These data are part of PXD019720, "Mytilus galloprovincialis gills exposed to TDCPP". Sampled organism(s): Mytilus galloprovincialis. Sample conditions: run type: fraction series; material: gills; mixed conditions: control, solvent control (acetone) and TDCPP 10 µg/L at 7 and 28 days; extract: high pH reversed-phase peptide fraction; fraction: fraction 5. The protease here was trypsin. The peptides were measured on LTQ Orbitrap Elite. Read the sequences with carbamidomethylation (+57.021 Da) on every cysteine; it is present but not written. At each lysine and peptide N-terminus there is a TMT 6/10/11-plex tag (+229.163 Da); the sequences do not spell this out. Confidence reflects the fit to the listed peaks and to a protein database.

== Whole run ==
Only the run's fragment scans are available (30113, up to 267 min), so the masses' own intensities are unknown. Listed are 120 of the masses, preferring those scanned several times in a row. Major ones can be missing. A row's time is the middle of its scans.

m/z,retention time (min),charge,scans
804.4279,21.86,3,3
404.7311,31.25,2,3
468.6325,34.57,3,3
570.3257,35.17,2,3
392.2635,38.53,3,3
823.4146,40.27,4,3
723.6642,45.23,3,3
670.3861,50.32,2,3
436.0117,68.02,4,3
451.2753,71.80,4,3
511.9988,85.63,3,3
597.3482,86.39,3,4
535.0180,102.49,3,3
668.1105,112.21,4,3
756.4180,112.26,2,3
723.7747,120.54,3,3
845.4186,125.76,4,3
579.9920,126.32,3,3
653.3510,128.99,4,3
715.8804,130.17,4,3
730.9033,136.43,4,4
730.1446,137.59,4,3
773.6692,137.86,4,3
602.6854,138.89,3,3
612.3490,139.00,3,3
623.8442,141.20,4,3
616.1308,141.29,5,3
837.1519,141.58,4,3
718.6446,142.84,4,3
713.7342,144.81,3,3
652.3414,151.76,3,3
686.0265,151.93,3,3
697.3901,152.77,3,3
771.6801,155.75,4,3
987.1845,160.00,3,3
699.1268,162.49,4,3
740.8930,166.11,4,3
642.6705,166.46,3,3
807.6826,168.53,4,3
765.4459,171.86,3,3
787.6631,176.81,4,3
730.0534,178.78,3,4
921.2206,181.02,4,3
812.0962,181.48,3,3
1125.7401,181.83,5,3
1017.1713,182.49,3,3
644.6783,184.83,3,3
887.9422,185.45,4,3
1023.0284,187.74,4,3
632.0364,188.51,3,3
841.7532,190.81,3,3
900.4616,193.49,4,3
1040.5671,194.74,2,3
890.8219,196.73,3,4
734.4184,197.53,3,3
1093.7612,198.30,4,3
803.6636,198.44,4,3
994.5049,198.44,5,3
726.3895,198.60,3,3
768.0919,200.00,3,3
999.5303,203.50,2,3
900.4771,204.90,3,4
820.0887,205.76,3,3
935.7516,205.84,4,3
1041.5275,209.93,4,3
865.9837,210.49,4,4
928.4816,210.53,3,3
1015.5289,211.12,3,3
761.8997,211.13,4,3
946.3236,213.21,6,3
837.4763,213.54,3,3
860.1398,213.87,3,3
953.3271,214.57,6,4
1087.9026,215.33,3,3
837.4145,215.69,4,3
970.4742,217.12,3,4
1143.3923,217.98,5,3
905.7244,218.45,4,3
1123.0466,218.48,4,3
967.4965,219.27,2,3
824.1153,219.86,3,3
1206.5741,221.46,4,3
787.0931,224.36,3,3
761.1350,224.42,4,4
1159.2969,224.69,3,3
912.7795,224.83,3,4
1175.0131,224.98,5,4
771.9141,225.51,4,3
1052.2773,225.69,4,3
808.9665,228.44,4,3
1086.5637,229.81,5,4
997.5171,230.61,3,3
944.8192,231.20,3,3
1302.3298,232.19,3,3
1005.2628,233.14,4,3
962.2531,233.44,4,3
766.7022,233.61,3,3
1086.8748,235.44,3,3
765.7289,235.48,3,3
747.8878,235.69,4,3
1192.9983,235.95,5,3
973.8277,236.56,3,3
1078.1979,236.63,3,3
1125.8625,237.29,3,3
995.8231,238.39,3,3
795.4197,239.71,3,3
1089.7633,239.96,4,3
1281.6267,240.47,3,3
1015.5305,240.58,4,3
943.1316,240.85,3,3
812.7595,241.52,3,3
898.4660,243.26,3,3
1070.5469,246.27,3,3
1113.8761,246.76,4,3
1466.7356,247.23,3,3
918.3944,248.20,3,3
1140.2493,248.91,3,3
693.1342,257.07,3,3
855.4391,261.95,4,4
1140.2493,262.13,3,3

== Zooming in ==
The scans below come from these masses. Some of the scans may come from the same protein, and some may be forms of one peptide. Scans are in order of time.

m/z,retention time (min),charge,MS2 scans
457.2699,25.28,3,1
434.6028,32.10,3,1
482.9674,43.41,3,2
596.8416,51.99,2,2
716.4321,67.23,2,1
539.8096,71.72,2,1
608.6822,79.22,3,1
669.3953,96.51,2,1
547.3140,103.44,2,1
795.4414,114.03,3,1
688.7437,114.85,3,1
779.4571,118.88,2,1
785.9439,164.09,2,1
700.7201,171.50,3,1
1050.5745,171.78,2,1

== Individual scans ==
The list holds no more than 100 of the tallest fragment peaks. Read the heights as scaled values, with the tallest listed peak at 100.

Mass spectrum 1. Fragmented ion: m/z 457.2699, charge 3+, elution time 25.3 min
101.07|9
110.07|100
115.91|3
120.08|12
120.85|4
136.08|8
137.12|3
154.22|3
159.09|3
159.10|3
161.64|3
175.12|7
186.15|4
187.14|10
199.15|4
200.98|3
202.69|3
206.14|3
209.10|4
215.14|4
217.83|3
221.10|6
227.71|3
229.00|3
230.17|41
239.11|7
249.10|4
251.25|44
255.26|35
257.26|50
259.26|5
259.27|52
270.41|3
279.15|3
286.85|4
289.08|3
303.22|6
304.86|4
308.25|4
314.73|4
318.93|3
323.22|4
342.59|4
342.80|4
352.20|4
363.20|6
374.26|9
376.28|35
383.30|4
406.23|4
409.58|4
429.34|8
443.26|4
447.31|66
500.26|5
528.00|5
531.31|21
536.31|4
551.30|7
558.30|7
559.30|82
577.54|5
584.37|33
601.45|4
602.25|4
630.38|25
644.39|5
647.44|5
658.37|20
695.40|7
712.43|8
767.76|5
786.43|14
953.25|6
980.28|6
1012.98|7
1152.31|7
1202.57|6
Annotation:
376.28	y1 +K
447.31	y2 +A
584.37	y3 +H
712.43	y4 +Q
559.30	b3 +TNN
658.37	b4 +V
786.43	b5 +Q
695.40	y4-NH3
303.22	a1
531.31	a3
630.38	a4
209.10	int. HA
101.07	imm. Q
110.07	imm. H
230.17	whole tag
Match: TNNVQHAK (confidence 0.99)
Protein: Solute carrier family 3 (Neutral and basic amino acid transporter), member 1 (MGAL_10B091771, A0A8B6HIA3)

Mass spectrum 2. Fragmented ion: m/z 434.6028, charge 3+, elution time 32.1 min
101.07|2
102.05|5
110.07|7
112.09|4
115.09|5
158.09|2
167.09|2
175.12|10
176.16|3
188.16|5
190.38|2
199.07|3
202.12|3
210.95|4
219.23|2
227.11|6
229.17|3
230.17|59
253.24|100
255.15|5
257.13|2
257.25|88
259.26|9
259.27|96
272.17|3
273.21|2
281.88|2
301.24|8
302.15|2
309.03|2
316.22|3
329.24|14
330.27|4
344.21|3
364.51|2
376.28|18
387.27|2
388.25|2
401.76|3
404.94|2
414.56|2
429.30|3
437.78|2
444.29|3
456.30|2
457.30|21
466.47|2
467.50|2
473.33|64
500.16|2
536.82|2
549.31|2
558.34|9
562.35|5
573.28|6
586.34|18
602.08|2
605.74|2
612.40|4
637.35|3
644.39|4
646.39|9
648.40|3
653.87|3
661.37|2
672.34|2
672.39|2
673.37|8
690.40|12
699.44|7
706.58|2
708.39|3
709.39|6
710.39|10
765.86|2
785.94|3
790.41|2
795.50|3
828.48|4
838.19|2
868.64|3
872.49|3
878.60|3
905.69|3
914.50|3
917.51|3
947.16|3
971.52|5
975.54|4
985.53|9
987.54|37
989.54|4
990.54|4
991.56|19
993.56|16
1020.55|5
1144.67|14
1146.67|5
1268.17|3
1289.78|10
Annotation:
376.28	y1 +K
473.33	y2 +P
329.24	b1 +V
457.30	b2 +Q
586.34	b3 +E
673.37	b4 +S
612.40	y3-NH3
699.44	y4-NH3
828.48	y5-NH3
301.24	a1
429.30	a2
558.34	a3
101.07	imm. Q
102.05	imm. E
112.09	imm. R-NH3
230.17	whole tag
Match: VQESRPK (confidence 0.98)
Protein: a variant or close relative of dynamin GTPase (MGAL_10B053602, A0A8B6CT47)

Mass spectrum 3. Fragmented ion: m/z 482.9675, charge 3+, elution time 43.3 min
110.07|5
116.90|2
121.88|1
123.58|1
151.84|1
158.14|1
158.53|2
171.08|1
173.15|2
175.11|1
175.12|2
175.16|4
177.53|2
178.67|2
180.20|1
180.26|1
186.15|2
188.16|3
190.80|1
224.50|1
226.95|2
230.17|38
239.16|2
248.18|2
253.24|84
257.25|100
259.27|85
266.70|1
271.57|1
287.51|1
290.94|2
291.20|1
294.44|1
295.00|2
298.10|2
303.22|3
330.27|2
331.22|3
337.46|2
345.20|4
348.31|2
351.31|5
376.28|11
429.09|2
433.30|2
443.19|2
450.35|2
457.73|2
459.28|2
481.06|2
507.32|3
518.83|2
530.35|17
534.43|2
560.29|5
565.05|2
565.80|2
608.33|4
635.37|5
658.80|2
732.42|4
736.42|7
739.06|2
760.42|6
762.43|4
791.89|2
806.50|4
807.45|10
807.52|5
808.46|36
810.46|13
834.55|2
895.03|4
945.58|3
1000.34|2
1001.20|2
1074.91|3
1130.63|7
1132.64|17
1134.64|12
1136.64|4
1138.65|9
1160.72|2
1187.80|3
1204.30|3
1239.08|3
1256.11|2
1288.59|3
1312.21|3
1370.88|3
Annotation:
376.28	y1 +K
433.30	y2 +G
530.35	y3 +P
345.20	b1 +D
560.29	b3 +TN
459.28	b4^2 +K
230.17	whole tag
Match: DTNKPGK (confidence 0.90)
Protein: Solute carrier family 3 (Neutral and basic amino acid transporter), member 1 (MGAL_10B091771, A0A8B6HIA3)

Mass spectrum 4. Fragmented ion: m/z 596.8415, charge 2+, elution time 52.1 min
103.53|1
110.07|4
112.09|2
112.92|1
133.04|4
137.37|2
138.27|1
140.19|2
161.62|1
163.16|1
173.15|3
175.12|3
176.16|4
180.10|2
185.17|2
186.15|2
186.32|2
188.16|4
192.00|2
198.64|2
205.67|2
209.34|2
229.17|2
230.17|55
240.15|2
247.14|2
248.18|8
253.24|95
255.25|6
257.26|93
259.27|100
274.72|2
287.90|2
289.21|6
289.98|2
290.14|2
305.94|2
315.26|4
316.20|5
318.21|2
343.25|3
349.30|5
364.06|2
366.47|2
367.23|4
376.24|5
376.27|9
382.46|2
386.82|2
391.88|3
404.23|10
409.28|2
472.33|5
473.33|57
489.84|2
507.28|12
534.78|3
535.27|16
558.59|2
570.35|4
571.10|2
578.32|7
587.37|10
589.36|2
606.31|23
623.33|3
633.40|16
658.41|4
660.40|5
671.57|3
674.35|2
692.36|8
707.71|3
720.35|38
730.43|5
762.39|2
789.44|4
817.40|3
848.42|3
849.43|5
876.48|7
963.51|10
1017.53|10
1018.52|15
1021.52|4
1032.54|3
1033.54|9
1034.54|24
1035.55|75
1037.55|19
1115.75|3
Annotation:
376.27	y1 +K
473.33	y2 +P
587.37	y3 +N
658.41	y4 +A
789.44	y5 +M
876.48	y6 +S
404.23	b2 +SS
535.27	b3 +M
606.31	b4 +A
720.35	b5 +N
817.40	b6 +P
570.35	y3-NH3
289.21	a1
376.24	a2
507.28	a3
578.32	a4
692.36	a5
230.17	whole tag
Match: SSMANPK (confidence 0.99)
Protein: Peptidyl-prolyl cis-trans isomerase (MGAL_10B026660, A0A8B6BIH5)

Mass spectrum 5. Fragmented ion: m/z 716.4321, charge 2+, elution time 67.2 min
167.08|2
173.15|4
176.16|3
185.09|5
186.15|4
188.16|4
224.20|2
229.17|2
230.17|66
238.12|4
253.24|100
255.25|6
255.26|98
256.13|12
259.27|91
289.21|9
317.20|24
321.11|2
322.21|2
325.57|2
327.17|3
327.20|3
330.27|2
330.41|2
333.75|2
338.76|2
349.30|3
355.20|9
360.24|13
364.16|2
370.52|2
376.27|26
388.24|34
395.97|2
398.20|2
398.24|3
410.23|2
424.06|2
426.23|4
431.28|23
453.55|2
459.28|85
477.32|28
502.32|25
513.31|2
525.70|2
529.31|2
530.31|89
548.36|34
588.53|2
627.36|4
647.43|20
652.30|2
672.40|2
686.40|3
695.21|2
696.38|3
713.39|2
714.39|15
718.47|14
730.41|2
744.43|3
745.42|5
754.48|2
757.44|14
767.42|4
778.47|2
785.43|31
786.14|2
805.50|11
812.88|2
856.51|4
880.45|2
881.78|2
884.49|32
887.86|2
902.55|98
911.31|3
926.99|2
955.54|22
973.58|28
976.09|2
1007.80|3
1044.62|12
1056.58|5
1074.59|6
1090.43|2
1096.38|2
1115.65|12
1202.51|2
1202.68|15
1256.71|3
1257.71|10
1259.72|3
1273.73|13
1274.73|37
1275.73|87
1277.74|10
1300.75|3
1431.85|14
Annotation:
376.27	y1 +K
477.32	y2 +T
548.36	y3 +A
647.43	y4 +V
718.47	y5 +A
805.50	y6 +S
902.55	y7 +P
973.58	y8 +A
1044.62	y9 +A
1115.65	y10 +A
317.20	b1 +S
388.24	b2 +A
459.28	b3 +A
530.31	b4 +A
627.36	b5 +P
714.39	b6 +S
785.43	b7 +A
955.54	b9 +VA
1056.58	b10 +T
767.42	b7-H2O
289.21	a1
360.24	a2
431.28	a3
502.32	a4
686.40	a6
757.44	a7
1431.85	p
167.08	int. PS-H2O
185.09	int. PS
238.12	int. APS-H2O
256.13	int. APS
327.17	int. AAPS
355.20	int. PSAV
426.23	int. PSAVA
230.17	whole tag
Match: SAAAPSAVATK (confidence 0.99)
Protein: Large subunit ribosomal protein L37e (MGAL_10B070291, A0A8B6BGD5)

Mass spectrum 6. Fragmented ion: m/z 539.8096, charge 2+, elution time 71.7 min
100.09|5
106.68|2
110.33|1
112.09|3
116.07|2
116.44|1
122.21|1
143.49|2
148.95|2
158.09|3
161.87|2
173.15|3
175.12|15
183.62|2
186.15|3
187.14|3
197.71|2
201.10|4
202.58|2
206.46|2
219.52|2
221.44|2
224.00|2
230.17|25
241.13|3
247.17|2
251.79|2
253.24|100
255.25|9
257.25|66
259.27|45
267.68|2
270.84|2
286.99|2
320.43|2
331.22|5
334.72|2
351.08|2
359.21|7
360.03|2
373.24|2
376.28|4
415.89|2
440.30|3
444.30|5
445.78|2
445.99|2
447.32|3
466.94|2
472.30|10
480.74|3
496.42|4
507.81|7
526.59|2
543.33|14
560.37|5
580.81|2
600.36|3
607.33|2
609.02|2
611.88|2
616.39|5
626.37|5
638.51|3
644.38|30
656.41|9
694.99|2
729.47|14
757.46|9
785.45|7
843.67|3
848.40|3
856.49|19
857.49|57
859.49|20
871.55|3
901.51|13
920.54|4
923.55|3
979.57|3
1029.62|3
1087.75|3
Annotation:
175.12	y1 +R
607.33	y5
359.21	b1 +E
472.30	b2 +L
543.33	b3 +A
644.38	b4 +T
757.46	b5 +I
158.09	y1-NH3
656.41	y6-CH4SO
626.37	b4-H2O
331.22	a1
444.30	a2
616.39	a4
729.47	a5
507.81	p-CH4SO^2
112.09	imm. R-NH3
230.17	whole tag
Match: ELATIM(ox)R (confidence 0.98)
Protein: Sulfhydryl light chain (MGAL_10B060942, A0A8B6HJD5)

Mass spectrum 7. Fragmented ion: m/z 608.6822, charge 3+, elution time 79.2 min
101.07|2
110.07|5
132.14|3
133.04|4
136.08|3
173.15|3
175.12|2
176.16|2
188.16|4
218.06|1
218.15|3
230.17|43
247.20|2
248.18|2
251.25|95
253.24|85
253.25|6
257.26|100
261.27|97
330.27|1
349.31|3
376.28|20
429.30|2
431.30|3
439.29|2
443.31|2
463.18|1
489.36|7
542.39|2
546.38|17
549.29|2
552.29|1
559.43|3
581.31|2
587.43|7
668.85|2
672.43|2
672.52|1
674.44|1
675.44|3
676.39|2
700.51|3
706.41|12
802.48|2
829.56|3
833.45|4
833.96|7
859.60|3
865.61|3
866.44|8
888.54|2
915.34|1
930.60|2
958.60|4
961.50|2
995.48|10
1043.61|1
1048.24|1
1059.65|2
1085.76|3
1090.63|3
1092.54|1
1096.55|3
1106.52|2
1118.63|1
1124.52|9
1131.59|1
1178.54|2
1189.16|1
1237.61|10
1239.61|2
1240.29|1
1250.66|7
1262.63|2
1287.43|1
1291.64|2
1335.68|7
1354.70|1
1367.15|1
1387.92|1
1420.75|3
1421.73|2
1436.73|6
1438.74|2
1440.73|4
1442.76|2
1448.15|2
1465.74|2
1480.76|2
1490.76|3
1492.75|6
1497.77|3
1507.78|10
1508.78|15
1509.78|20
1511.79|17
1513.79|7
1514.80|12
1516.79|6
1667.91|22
Annotation:
376.28	y1 +K
489.36	y2 +L
546.38	y3 +G
706.41	y4 +C
866.44	y5 +C
995.48	y6 +E
1124.52	y7 +E
1237.61	y8 +I
587.43	b1 +K
700.51	b2 +I
829.56	b3 +E
958.60	b4 +E
1118.63	b5 +C
1335.68	b7 +CG
1106.52	y7-H2O
559.43	a1
672.52	a2
930.60	a4
1090.63	a5
133.04	imm. C(cam)
230.17	whole tag
Match: KIEECCGLK (confidence 0.99)
Protein: UDP-glucose 4-epimerase (MGAL_10B002216, A0A8B6EYS4)

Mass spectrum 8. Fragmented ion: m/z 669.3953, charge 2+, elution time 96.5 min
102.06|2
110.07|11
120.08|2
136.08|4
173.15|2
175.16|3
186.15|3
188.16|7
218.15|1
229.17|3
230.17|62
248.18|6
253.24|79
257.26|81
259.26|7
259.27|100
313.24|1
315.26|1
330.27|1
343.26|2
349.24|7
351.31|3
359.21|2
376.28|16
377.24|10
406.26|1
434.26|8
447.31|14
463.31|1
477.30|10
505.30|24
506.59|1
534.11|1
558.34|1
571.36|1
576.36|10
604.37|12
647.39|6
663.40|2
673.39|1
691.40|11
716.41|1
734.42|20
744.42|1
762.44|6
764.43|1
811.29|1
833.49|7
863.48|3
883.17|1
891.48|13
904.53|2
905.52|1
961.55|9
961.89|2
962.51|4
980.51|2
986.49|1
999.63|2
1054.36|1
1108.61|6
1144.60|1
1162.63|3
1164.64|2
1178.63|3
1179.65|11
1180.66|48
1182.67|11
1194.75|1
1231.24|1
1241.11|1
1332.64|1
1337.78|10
Annotation:
376.28	y1 +K
447.31	y2 +A
576.36	y3 +E
647.39	y4 +A
734.42	y5 +S
833.49	y6 +V
904.53	y7 +A
961.55	y8 +G
377.24	b1 +F
434.26	b2 +G
505.30	b3 +A
604.37	b4 +V
691.40	b5 +S
762.44	b6 +A
891.48	b7 +E
962.51	b8 +A
558.34	y3-H2O
716.41	y5-H2O
673.39	b5-H2O
744.42	b6-H2O
349.24	a1
406.26	a2
477.30	a3
663.40	a5
863.48	a7
1337.78	p
102.06	imm. E
120.08	imm. F
230.17	whole tag
Match: FGAVSAEAK (confidence 0.99)
Protein: SAP domain-containing ribonucleoprotein (MGAL_10B071149, A0A8B6HJ30)

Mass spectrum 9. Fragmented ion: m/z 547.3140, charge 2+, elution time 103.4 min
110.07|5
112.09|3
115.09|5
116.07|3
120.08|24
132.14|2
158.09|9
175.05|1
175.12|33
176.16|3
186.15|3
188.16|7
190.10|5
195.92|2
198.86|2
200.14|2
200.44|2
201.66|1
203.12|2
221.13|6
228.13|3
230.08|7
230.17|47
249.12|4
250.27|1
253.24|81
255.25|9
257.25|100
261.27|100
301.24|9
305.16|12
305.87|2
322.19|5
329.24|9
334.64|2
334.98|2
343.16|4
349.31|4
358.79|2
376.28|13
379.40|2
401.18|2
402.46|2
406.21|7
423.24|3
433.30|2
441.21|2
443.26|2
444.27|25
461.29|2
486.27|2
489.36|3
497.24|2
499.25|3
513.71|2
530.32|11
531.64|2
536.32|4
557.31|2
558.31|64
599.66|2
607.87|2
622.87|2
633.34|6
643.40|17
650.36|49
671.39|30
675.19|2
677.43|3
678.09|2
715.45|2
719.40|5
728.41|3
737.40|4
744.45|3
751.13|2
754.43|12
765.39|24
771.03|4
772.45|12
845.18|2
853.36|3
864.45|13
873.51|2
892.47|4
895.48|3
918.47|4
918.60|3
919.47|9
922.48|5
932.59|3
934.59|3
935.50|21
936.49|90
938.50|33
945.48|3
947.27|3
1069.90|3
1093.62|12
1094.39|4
Annotation:
175.12	y1 +R
322.19	y2 +F
423.24	y3 +T
536.32	y4 +L
650.36	y5 +N
765.39	y6 +D
329.24	b1 +V
444.27	b2 +D
558.31	b3 +N
671.39	b4 +L
772.45	b5 +T
158.09	y1-NH3
305.16	y2-NH3
406.21	y3-NH3
633.34	y5-NH3
754.43	b5-H2O
301.24	a1
530.32	a3
643.40	a4
744.45	a5
1093.62	p
343.16	int. DNL
112.09	imm. R-NH3
120.08	imm. F
230.17	whole tag
Match: VDNLTFR (confidence 0.99)
Protein: Splicing factor, arginine/serine-rich 2 (MGAL_10B028012, A0A8B6BML0)

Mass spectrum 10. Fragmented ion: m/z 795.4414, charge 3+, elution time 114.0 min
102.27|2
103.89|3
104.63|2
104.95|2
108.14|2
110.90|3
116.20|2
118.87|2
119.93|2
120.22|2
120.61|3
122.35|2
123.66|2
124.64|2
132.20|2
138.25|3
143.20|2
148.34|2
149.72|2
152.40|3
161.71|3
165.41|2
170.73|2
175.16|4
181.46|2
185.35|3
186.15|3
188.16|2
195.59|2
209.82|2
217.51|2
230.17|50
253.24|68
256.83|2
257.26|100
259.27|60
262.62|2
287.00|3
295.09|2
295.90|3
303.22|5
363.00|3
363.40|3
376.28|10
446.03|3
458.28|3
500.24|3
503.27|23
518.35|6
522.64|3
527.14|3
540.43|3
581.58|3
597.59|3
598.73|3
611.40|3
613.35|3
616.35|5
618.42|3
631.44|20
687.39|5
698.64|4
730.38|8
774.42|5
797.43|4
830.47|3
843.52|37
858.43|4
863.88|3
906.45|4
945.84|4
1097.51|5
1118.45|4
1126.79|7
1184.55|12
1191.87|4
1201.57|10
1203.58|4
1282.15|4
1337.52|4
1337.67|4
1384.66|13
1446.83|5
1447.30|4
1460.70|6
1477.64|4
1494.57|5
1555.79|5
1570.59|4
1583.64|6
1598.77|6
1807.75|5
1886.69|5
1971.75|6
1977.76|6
Annotation:
376.28	y1 +K
518.35	y3 +AA
631.44	y4 +L
843.52	y6 +PD
503.27	b3 +TGD
616.35	b4 +I
687.39	b5 +A
774.42	b6 +S
1097.51	b8 +CY
1184.55	b9 +S
797.43	y10-NH3^2
303.22	a1
230.17	whole tag
Match: TGDIASCYSKPDLAAK (confidence 0.99)
Protein: UDP-glucose 4-epimerase (MGAL_10B002216, A0A8B6EYS4)

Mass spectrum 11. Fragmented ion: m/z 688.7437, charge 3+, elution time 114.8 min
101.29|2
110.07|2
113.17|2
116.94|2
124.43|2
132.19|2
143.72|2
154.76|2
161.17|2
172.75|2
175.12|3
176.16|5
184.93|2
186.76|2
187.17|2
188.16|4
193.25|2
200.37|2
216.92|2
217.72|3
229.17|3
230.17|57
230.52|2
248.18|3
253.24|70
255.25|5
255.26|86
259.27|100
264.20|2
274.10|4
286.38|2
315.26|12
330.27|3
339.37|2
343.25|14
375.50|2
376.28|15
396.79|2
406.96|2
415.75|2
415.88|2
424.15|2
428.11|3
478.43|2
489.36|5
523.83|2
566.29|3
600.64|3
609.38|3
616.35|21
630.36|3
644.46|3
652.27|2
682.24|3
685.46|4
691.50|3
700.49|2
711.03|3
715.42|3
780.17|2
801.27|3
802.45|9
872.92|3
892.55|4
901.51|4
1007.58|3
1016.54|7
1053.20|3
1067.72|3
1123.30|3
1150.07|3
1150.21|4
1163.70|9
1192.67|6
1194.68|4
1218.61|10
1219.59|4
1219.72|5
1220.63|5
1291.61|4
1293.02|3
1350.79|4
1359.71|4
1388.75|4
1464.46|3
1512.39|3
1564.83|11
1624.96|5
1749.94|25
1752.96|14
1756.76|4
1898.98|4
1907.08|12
Annotation:
376.28	y1 +K
489.36	y2 +L
1163.70	y6
343.25	b1 +I
616.35	b4 +TGD
715.42	b5 +V
802.45	b6 +S
901.51	b7 +V
1016.54	b8 +D
1218.61	b10 +SD
315.26	a1
230.17	whole tag
Match: ITGDVSVDSDKLK (confidence 0.99)
Protein: SAP domain-containing ribonucleoprotein (MGAL_10B071149, A0A8B6HJ30)

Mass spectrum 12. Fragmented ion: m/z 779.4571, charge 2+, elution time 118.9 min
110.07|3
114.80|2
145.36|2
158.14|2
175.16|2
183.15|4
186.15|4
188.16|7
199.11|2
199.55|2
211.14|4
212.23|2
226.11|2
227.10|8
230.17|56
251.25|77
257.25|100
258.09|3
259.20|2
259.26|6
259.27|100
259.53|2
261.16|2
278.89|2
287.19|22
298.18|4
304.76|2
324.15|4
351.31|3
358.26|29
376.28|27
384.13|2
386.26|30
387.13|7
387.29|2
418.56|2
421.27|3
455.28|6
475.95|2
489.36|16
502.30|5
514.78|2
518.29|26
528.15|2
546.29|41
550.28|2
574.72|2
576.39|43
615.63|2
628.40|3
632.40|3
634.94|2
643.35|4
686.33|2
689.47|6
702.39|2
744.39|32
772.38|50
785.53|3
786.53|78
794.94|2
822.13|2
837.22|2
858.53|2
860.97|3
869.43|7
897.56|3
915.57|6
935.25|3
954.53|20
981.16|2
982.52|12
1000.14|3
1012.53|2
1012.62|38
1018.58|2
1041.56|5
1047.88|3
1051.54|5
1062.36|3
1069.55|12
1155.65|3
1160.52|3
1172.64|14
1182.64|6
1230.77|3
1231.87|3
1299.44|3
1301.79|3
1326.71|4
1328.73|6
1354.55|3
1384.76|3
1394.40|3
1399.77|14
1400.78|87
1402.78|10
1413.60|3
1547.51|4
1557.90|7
Annotation:
376.28	y1 +K
489.36	y2 +L
576.39	y3 +S
689.47	y4 +I
786.53	y5 +P
915.57	y6 +E
1012.62	y7 +P
1172.64	y8 +C
287.19	b1 +G
386.26	b2 +V
546.29	b3 +C
643.35	b4 +P
772.38	b5 +E
869.43	b6 +P
982.52	b7 +I
1069.55	b8 +S
1182.64	b9 +L
897.56	y6-H2O
1051.54	b8-H2O
259.20	a1
358.26	a2
518.29	a3
744.39	a5
954.53	a7
1041.56	a8
1557.90	p
183.15	int. PI-CO
199.11	int. PE-CO
211.14	int. PI
227.10	int. PE
258.09	int. CP
298.18	int. PIS
324.15	int. PEP
387.13	int. CPE
230.17	whole tag
Match: GVCPEPISLK (confidence 0.99)
Protein: dynamin GTPase (MGAL_10B053602, A0A8B6CT47)

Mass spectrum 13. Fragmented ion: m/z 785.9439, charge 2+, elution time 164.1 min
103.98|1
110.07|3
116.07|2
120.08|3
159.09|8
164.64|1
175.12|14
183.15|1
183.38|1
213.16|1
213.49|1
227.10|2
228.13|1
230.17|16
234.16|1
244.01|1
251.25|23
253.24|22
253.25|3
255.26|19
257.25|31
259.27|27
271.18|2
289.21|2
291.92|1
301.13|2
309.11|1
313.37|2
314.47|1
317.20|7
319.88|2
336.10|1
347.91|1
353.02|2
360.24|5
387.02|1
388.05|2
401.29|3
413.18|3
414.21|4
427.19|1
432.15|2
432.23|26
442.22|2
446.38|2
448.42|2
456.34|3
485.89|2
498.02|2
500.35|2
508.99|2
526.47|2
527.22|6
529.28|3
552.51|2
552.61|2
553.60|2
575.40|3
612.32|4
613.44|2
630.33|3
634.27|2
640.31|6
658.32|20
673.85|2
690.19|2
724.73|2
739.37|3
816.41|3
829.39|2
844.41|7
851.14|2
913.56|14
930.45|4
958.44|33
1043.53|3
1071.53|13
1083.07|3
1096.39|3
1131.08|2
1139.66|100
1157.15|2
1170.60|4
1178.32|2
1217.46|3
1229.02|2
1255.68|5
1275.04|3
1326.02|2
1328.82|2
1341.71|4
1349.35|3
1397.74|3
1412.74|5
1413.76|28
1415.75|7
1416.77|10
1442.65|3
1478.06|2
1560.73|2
Annotation:
175.12	y1 +R
401.29	y3 +IL
500.35	y4 +V
613.44	y5 +I
913.56	y7 +WN
1139.66	y9 +PE
317.20	b1 +S
432.23	b2 +D
529.28	b3 +P
658.32	b4 +E
844.41	b5 +W
958.44	b6 +N
1071.53	b7 +I
1170.60	b8 +V
271.18	y2-NH3
414.21	b2-H2O
640.31	b4-H2O
289.21	a1
630.33	a4
816.41	a5
930.45	a6
1043.53	a7
213.16	int. IV
227.10	int. PE
228.13	int. NI
301.13	int. WN
413.18	int. PEW
527.22	int. PEWN
739.37	int. PEWNIV
159.09	imm. W
230.17	whole tag
Match: SDPEWNIVILR (confidence 0.99)
Protein: UDP-glucose 4-epimerase (MGAL_10B002216, A0A8B6EYS4)

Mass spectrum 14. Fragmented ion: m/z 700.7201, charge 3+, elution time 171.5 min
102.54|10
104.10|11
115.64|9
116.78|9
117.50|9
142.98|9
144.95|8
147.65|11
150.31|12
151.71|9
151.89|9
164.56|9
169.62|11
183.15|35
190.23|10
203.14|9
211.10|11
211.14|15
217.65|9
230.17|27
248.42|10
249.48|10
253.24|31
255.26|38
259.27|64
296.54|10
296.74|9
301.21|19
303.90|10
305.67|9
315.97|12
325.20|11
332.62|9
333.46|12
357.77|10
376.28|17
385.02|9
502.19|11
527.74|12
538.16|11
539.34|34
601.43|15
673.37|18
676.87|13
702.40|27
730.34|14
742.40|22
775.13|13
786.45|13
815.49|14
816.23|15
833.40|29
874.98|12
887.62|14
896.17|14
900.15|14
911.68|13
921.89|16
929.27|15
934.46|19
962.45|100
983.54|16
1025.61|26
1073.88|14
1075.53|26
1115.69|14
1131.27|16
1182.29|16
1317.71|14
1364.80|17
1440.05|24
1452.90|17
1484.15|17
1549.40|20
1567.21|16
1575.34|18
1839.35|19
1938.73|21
Annotation:
376.28	y1 +K
539.34	y2 +Y
702.40	y3 +Y
815.49	y4 +L
301.21	b1 +A
673.37	b5
833.40	b6 +C
962.45	b7 +E
1075.53	b8 +L
230.17	whole tag
Match: AVGESCELPLLYYK (confidence 0.99)
Protein: UDP-glucose 4-epimerase (MGAL_10B002216, A0A8B6EYS4)

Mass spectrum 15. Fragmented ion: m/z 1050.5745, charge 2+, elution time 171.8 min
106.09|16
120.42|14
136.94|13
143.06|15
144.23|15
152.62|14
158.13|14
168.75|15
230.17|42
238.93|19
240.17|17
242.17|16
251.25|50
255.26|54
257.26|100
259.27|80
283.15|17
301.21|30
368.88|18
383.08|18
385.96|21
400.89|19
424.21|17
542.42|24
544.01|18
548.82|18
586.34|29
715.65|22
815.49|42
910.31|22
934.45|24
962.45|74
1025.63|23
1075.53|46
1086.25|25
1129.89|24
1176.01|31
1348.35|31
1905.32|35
Same neutral mass as scan 14, in a different charge state and at about the same time. Shared peaks include scan 14's b1, b7, b8 and y4.
Annotation:
815.49	y4
1025.63	y6 +PL
301.21	b1 +A
586.34	b4 +VGE
962.45	b7 +SCE
1075.53	b8 +L
934.45	a7
230.17	whole tag
Match: AVGESCELPLLYYK (confidence 0.90)
Protein: UDP-glucose 4-epimerase (MGAL_10B002216, A0A8B6EYS4)

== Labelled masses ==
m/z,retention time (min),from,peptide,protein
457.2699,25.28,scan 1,TNNVQHAK,"Solute carrier family 3 (Neutral and basic amino acid transporter), member 1 (A0A8B6HIA3)"
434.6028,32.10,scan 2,VQESRPK,a variant or close relative of dynamin GTPase (A0A8B6CT47)
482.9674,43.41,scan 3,DTNKPGK,"Solute carrier family 3 (Neutral and basic amino acid transporter), member 1 (A0A8B6HIA3)"
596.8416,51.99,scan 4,SSMANPK,Peptidyl-prolyl cis-trans isomerase (A0A8B6BIH5)
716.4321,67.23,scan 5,SAAAPSAVATK,Large subunit ribosomal protein L37e (A0A8B6BGD5)
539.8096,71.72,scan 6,ELATIM(ox)R,Sulfhydryl light chain (A0A8B6HJD5)
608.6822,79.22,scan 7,KIEECCGLK,UDP-glucose 4-epimerase (A0A8B6EYS4)
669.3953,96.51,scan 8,FGAVSAEAK,SAP domain-containing ribonucleoprotein (A0A8B6HJ30)
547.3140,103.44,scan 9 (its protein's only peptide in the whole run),VDNLTFR,"Splicing factor, arginine/serine-rich 2 (A0A8B6BML0) (rests on one peptide)"
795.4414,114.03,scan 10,TGDIASCYSKPDLAAK,UDP-glucose 4-epimerase (A0A8B6EYS4)
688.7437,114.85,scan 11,ITGDVSVDSDKLK,SAP domain-containing ribonucleoprotein (A0A8B6HJ30)
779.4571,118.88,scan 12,GVCPEPISLK,dynamin GTPase (A0A8B6CT47)
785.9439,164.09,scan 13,SDPEWNIVILR,UDP-glucose 4-epimerase (A0A8B6EYS4)
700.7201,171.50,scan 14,AVGESCELPLLYYK,UDP-glucose 4-epimerase (A0A8B6EYS4)
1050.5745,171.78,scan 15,AVGESCELPLLYYK,UDP-glucose 4-epimerase (A0A8B6EYS4)

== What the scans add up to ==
- Scans 1 and 3: 2 peptides of Solute carrier family 3 (Neutral and basic amino acid transporter), member 1 (MGAL_10B091771, A0A8B6HIA3). These scans cover residues 131-137 and 540-547 of its 659 residues.
- Scans 2 and 12: 2 peptides of dynamin GTPase (MGAL_10B053602, A0A8B6CT47) or of its close relatives.
- Scans 7, 10, 13, 14 and 15: 4 peptides of UDP-glucose 4-epimerase (MGAL_10B002216, A0A8B6EYS4). These scans cover residues 116-129, 197-207, 280-288 and 324-339 of its 374 residues.
- Scans 8 and 11: 2 peptides of SAP domain-containing ribonucleoprotein (MGAL_10B071149, A0A8B6HJ30). These scans cover residues 121-129 and 151-163 of its 242 residues.